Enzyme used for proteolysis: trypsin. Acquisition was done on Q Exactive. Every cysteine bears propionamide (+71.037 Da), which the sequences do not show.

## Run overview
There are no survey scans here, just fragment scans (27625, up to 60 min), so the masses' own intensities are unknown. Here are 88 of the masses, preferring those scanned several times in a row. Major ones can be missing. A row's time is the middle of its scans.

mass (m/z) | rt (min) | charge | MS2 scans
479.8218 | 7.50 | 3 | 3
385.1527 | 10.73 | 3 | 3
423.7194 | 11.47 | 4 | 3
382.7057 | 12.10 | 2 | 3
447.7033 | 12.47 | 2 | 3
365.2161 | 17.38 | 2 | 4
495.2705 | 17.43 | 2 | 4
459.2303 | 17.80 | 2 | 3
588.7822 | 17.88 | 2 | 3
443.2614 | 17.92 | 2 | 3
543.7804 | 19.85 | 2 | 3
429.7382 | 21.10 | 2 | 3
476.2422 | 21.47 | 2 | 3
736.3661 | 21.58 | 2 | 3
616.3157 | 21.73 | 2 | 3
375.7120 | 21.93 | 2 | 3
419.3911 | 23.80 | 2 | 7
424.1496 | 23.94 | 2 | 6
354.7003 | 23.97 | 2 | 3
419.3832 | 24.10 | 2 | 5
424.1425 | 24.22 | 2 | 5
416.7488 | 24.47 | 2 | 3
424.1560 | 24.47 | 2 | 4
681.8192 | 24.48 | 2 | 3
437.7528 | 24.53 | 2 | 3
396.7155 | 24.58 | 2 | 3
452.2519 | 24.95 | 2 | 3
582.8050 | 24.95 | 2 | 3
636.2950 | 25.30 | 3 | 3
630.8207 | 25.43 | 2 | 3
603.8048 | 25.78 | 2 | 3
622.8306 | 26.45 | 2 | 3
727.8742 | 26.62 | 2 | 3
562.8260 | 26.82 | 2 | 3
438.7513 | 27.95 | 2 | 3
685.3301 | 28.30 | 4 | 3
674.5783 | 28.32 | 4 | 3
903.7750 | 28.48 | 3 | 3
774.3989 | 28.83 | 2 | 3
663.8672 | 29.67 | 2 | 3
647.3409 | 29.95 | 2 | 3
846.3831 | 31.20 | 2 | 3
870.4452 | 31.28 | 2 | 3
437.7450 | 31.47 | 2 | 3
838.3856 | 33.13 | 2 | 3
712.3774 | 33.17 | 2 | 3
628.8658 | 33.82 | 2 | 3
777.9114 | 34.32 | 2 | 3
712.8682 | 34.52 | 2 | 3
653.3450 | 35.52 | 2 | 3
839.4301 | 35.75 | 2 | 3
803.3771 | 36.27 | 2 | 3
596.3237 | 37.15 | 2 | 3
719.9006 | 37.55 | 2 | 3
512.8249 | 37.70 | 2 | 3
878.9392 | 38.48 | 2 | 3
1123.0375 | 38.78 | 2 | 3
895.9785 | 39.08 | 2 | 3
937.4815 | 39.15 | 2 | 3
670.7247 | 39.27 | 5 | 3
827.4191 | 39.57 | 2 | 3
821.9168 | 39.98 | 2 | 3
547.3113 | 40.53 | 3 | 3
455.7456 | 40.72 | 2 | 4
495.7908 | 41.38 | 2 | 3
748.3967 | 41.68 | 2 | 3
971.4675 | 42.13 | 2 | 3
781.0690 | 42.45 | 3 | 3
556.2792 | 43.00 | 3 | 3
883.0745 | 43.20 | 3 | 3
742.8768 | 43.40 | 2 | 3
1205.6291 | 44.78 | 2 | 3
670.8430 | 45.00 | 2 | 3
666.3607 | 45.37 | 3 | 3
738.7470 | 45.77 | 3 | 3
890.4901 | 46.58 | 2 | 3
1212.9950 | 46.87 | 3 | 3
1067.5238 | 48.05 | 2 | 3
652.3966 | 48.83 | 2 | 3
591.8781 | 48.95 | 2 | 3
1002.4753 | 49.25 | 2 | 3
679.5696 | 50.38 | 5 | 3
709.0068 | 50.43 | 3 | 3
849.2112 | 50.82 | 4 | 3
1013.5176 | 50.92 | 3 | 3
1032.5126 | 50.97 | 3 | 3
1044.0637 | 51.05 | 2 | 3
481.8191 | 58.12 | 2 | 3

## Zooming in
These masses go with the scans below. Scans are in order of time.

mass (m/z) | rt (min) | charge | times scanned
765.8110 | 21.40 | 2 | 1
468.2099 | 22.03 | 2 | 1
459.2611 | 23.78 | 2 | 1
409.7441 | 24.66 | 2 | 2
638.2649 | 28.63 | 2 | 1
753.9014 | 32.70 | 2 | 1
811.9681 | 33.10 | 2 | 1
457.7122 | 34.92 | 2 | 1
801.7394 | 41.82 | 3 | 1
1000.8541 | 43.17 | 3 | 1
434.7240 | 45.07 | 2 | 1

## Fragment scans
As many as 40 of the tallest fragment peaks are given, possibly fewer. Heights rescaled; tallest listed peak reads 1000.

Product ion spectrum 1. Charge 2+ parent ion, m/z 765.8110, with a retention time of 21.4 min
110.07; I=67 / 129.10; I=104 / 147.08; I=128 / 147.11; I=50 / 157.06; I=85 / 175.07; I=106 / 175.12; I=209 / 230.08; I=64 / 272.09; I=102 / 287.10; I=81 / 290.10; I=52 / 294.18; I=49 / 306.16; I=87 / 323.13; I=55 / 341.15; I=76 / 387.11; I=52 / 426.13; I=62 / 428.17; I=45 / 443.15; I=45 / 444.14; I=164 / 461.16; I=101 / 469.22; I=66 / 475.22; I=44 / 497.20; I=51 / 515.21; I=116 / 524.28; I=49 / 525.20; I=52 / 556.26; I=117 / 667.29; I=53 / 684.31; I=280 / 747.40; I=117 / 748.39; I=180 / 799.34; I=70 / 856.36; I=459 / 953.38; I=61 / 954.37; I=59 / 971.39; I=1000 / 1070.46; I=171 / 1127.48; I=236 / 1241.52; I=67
Proposed sequence: SSDNGVDGDQSYMR
Est. probability: 0.99
Other possibilities: none in contention
Fragment matches:
* 971.39 = y8
* 856.36 = y7
* 684.31 = y5
* 1127.48 = y10
* 175.12 = y1
* 1070.46 = y9
* 444.14 = b5-NH3
* 147.08 = a2
* 556.26 = y4
* 175.07 = b2
* 272.09 = b3-H2O
* 461.16 = b5
* 306.16 = y2
* 157.06 = b2-H2O
* 287.10 = int DNG
* 799.34 = y6
* 1241.52 = y11
* 469.22 = y3
* 230.08 = int DN
* 953.38 = y8-H2O
* 954.37 = y8-NH3
* 667.29 = y5-NH3
* 387.11 = b4-NH3
* 290.10 = b3
* 443.15 = b5-H2O

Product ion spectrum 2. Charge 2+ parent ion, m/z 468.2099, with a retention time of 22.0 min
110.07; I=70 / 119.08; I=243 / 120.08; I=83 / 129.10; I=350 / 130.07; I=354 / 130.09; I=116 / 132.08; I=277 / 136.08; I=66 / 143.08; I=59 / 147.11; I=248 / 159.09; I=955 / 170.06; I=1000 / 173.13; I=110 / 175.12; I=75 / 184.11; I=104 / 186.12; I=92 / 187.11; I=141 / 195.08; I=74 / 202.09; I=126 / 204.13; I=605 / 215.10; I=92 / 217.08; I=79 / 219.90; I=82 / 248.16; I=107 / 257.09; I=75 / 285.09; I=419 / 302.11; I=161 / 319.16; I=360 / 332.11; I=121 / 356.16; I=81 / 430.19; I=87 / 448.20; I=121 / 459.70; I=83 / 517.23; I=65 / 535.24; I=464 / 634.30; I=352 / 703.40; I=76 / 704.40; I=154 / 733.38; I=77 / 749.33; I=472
Proposed sequence: WDVSEDGK
Est. probability: 0.99
Other possibilities: none in contention
Fragment matches:
* 159.09 = imm. W
* 204.13 = y2
* 749.33 = y7
* 535.24 = y5
* 319.16 = y3
* 634.30 = y6
* 129.10 = y1-H2O
* 147.11 = y1
* 302.11 = b2
* 187.11 = y2-NH3
* 448.20 = y4
* 332.11 = int SED
* 130.09 = y1-NH3
* 186.12 = y2-H2O
* 215.10 = int DV
* 430.19 = y4-H2O
* 459.70 = precursor-NH3++
* 217.08 = int SE
* 517.23 = y5-H2O

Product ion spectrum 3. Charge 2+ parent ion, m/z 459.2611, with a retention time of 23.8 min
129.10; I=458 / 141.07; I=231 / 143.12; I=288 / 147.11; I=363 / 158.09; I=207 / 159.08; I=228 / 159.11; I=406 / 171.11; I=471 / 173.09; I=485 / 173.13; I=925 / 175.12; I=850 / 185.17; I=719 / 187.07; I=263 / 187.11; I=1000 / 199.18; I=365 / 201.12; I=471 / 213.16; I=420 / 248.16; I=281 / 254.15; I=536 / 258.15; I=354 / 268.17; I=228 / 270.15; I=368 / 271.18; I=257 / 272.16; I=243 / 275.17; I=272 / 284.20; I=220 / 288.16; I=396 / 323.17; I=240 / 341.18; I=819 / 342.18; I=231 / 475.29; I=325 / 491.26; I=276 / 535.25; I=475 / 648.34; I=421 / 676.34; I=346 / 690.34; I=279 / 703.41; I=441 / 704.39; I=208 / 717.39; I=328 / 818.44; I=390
Proposed sequence: VGIIMQEK
Est. probability: 0.98
Other possibilities: none in contention
Fragment matches:
* 535.25 = y4
* 129.10 = a2
* 648.34 = y5
* 818.44 = y7
* 147.11 = y1
* 258.15 = y2-H2O

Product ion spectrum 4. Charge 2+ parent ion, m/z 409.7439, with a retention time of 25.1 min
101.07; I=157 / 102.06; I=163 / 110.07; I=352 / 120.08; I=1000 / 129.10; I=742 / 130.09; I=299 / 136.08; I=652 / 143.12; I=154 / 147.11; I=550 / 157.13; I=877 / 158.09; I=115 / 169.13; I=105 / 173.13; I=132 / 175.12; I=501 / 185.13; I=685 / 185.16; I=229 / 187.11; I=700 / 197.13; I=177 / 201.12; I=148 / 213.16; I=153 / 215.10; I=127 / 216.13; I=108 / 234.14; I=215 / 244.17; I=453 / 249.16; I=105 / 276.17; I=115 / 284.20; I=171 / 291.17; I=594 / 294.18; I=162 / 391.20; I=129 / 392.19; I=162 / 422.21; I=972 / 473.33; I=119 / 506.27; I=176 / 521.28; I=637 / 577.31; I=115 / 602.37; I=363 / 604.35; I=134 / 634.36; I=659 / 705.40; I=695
Proposed sequence: IAIVMGSK
Est. probability: 0.99
Other possibilities: none in contention
Fragment matches:
* 422.21 = y4
* 157.13 = a2
* 129.10 = y1-H2O
* 705.40 = y7
* 185.13 = b2
* 634.36 = y6
* 521.28 = y5
* 291.17 = y3
* 147.11 = y1
* 130.09 = y1-NH3
* 185.16 = int IV-CO
* 234.14 = y2
* 284.20 = int AIV
* 213.16 = int IV
* 216.13 = y2-H2O

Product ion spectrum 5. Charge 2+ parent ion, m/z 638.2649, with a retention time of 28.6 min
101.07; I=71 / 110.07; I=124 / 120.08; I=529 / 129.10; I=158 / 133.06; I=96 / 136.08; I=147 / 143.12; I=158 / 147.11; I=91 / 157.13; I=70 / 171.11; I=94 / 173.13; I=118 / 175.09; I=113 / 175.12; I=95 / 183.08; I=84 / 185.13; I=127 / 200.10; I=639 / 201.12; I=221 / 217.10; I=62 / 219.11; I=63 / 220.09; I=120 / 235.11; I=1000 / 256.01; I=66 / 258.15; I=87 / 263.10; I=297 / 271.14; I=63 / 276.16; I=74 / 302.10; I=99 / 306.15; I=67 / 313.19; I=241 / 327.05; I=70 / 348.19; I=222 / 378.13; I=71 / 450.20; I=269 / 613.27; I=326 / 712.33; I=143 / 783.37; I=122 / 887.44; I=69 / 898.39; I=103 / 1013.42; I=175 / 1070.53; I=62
Proposed sequence: DFDDAVYCEK
Est. probability: 0.99
Other possibilities: none in contention
Fragment matches:
* 235.11 = a2
* 120.08 = imm. F
* 613.27 = y4
* 263.10 = b2
* 450.20 = y3
* 1013.42 = y8
* 129.10 = y1-H2O
* 143.12 = int AV-CO
* 136.08 = imm. Y
* 712.33 = y5
* 783.37 = y6
* 898.39 = y7
* 302.10 = int DDA
* 171.11 = int AV
* 147.11 = y1
* 258.15 = y2-H2O
* 276.16 = y2
* 378.13 = b3

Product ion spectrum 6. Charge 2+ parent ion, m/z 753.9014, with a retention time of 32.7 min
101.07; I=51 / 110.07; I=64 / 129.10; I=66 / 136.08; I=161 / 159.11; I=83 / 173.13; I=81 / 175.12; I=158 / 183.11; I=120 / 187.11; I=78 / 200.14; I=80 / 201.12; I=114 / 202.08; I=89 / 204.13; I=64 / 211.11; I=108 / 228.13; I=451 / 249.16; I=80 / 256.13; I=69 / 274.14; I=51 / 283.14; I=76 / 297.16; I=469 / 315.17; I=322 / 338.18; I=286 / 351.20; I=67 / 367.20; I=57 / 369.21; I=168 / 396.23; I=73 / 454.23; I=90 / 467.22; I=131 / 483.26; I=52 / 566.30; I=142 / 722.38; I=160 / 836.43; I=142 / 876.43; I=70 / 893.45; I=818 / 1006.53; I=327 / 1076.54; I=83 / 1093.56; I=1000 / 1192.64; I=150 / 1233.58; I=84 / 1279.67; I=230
Proposed sequence: LNSVSLGNGVVEYR
Est. probability: 0.99
Other possibilities: none in contention
Fragment matches:
* 1093.56 = y10
* 893.45 = y8
* 297.16 = b3-H2O
* 228.13 = b2
* 1006.53 = y9
* 315.17 = b3
* 338.18 = y2
* 1279.67 = y12
* 136.08 = imm. Y
* 722.38 = y6
* 175.12 = y1
* 1192.64 = y11
* 566.30 = y4
* 836.43 = y7
* 467.22 = y3
* 183.11 = int SL-H2O
* 201.12 = int SL
* 211.11 = b2-NH3
* 202.08 = int NS
* 159.11 = int SV-CO
* 1076.54 = y10-NH3
* 173.13 = int SL-CO
* 200.14 = a2
* 187.11 = int SV
* 396.23 = b4-H2O
* 876.43 = y8-NH3
* 256.13 = int SVS-H2O
* 483.26 = b5-H2O
* 274.14 = int SVS

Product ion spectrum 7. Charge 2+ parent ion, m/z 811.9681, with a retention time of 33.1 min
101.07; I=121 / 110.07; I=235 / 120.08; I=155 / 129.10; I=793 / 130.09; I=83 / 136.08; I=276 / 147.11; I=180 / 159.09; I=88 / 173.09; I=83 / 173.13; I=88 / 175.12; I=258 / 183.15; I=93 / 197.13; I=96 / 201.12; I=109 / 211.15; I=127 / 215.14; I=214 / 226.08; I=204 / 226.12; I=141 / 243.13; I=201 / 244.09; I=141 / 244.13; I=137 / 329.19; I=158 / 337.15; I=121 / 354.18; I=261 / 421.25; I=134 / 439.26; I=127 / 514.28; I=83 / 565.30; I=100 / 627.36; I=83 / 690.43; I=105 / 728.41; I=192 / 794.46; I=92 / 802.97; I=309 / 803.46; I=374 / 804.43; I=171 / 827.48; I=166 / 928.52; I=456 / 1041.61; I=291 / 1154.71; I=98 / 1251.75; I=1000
Proposed sequence: QDKPLLTVTLNAPGR
Est. probability: 0.99
Other possibilities: none in contention
Fragment matches:
* 1251.75 = y12
* 928.52 = y9
* 803.46 = precursor-NH3++
* 802.97 = precursor-H2O++
* 1041.61 = y10
* 354.18 = b3-H2O
* 175.12 = y1
* 215.14 = int LT
* 226.08 = b2-H2O
* 728.41 = y7
* 827.48 = y8
* 329.19 = y3
* 244.09 = b2
* 226.12 = int APG
* 244.13 = int DK
* 439.26 = b8-H2O++
* 211.15 = int PL
* 101.07 = a1
* 201.12 = int TV
* 690.43 = y13++
* 565.30 = b5-NH3
* 1154.71 = y11
* 197.13 = int LT-H2O
* 183.15 = int PL-CO
* 173.13 = int TV-CO
* 514.28 = y5
* 627.36 = y6

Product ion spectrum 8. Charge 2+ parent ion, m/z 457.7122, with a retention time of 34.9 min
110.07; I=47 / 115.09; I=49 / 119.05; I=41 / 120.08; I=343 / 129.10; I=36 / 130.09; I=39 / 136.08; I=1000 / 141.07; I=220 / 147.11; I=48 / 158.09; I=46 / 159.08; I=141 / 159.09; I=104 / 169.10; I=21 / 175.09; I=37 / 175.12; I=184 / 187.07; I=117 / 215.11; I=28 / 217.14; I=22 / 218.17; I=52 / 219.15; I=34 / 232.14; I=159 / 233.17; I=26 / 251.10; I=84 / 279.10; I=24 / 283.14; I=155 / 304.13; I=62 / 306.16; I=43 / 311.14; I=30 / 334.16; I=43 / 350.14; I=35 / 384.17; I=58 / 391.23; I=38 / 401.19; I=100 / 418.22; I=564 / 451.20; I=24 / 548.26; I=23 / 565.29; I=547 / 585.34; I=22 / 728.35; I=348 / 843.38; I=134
Proposed sequence: ADYFWGR
Est. probability: 0.99
Other possibilities: none in contention
Fragment matches:
* 136.08 = imm. Y
* 418.22 = y3
* 565.29 = y4
* 728.35 = y5
* 120.08 = imm. F
* 175.12 = y1
* 232.14 = y2
* 283.14 = y4++
* 159.08 = a2
* 843.38 = y6
* 187.07 = b2
* 159.09 = imm. W
* 401.19 = y3-NH3
* 251.10 = int DY-CO
* 158.09 = y1-NH3
* 334.16 = int FW
* 306.16 = int FW-CO
* 350.14 = b3
* 311.14 = int YF
* 215.11 = y2-NH3
* 279.10 = int DY
* 548.26 = y4-NH3

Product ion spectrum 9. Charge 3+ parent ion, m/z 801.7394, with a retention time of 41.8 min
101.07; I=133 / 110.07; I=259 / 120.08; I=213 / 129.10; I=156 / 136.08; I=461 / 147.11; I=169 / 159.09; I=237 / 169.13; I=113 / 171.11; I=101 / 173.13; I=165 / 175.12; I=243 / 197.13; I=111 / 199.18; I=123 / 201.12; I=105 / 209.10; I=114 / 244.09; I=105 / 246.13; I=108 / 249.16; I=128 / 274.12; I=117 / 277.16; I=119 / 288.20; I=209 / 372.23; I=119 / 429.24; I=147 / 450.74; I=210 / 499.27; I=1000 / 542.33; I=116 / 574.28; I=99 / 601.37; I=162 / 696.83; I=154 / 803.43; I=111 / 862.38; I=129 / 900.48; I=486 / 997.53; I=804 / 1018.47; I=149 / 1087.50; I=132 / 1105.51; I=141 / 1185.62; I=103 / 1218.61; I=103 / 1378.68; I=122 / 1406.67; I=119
Proposed sequence: GSYWRPDGVSLSTPPSDALEIR
Est. probability: 0.90
Other possibilities: none in contention
Fragment matches:
* 499.27 = y9++
* 997.53 = y9
* 900.48 = y8
* 136.08 = imm. Y
* 175.12 = y1
* 159.09 = imm. W
* 450.74 = y8++
* 288.20 = y2
* 173.13 = int SL-CO
* 601.37 = y5
* 1018.47 = b9
* 1105.51 = b10
* 1087.50 = b10-H2O
* 862.38 = b7
* 1378.68 = a13
* 1406.67 = b13
* 803.43 = y7
* 201.12 = int SL
* 1185.62 = y11
* 1218.61 = b11

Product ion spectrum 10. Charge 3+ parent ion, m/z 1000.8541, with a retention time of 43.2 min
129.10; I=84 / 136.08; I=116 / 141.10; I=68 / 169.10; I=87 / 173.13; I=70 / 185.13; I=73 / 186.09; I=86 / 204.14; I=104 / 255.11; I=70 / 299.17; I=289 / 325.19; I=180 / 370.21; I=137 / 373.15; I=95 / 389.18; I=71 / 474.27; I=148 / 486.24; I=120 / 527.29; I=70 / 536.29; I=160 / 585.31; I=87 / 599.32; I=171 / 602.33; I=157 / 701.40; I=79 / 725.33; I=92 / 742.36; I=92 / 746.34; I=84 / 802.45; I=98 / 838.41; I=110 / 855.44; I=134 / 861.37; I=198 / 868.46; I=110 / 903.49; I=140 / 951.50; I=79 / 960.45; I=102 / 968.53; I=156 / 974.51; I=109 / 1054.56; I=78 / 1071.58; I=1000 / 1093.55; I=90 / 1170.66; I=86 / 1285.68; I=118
Proposed sequence: ALNAPSGMILPVQSGNYDVPATTVQGNVGK as its M+2 isotope
Est. probability: 0.95
Other possibilities: none in contention
Fragment matches:
* 1071.58 = y11
* 299.17 = b3
* 325.19 = int PVQ
* 599.32 = int PSGMIL
* 536.29 = y11++
* 602.33 = y6
* 968.53 = b10
* 474.27 = y5
* 903.49 = y9
* 370.21 = b4
* 855.44 = b9
* 486.24 = int PSGMI
* 1285.68 = y13
* 136.08 = imm. Y
* 838.41 = b9-NH3
* 204.14 = y2
* 802.45 = y8
* 373.15 = int PSGM
* 725.33 = b8-NH3
* 742.36 = b8
* 585.31 = y6-NH3
* 169.10 = int AP
* 1170.66 = y12
* 186.09 = int NA
* 129.10 = y1-H2O
* 701.40 = y7
* 951.50 = b10-NH3
* 1054.56 = y11-NH3
* 185.13 = b2
* 527.29 = y11-H2O++
* 141.10 = int AP-CO

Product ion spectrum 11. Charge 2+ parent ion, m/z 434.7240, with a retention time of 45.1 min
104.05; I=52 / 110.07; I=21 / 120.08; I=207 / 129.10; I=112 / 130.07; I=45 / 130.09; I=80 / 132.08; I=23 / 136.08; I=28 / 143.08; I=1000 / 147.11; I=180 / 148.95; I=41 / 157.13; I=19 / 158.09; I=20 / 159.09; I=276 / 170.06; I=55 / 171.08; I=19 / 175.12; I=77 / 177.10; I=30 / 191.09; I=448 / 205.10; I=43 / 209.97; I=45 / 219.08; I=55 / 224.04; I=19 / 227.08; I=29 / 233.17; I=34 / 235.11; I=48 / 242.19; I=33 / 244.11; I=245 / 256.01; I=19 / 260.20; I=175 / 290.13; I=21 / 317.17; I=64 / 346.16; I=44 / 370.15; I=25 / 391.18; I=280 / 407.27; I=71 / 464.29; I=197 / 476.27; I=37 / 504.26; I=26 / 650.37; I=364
Proposed sequence: SMWGFLK
Est. probability: 0.99
Other possibilities: none in contention
Fragment matches:
* 191.09 = a2
* 650.37 = y5
* 391.18 = int WGF
* 159.09 = imm. W
* 244.11 = int WG
* 120.08 = imm. F
* 464.29 = y4
* 147.11 = y1
* 260.20 = y2
* 129.10 = y1-H2O
* 130.09 = y1-NH3
* 407.27 = y3
* 317.17 = y5-NH3++
* 219.08 = b2
* 104.05 = imm. M
* 205.10 = int GF
* 242.19 = y2-H2O
* 177.10 = int GF-CO
* 504.26 = int WGFL

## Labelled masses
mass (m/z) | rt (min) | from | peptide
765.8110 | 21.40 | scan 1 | SSDNGVDGDQSYMR
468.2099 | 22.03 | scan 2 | WDVSEDGK
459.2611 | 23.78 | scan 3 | VGIIMQEK
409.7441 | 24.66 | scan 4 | IAIVMGSK
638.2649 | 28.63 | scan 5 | DFDDAVYCEK
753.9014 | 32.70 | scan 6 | LNSVSLGNGVVEYR
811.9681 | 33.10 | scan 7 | QDKPLLTVTLNAPGR
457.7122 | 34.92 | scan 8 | ADYFWGR
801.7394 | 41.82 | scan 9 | GSYWRPDGVSLSTPPSDALEIR
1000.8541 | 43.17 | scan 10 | ALNAPSGMILPVQSGNYDVPATTVQGNVGK as its M+2 isotope
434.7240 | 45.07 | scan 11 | SMWGFLK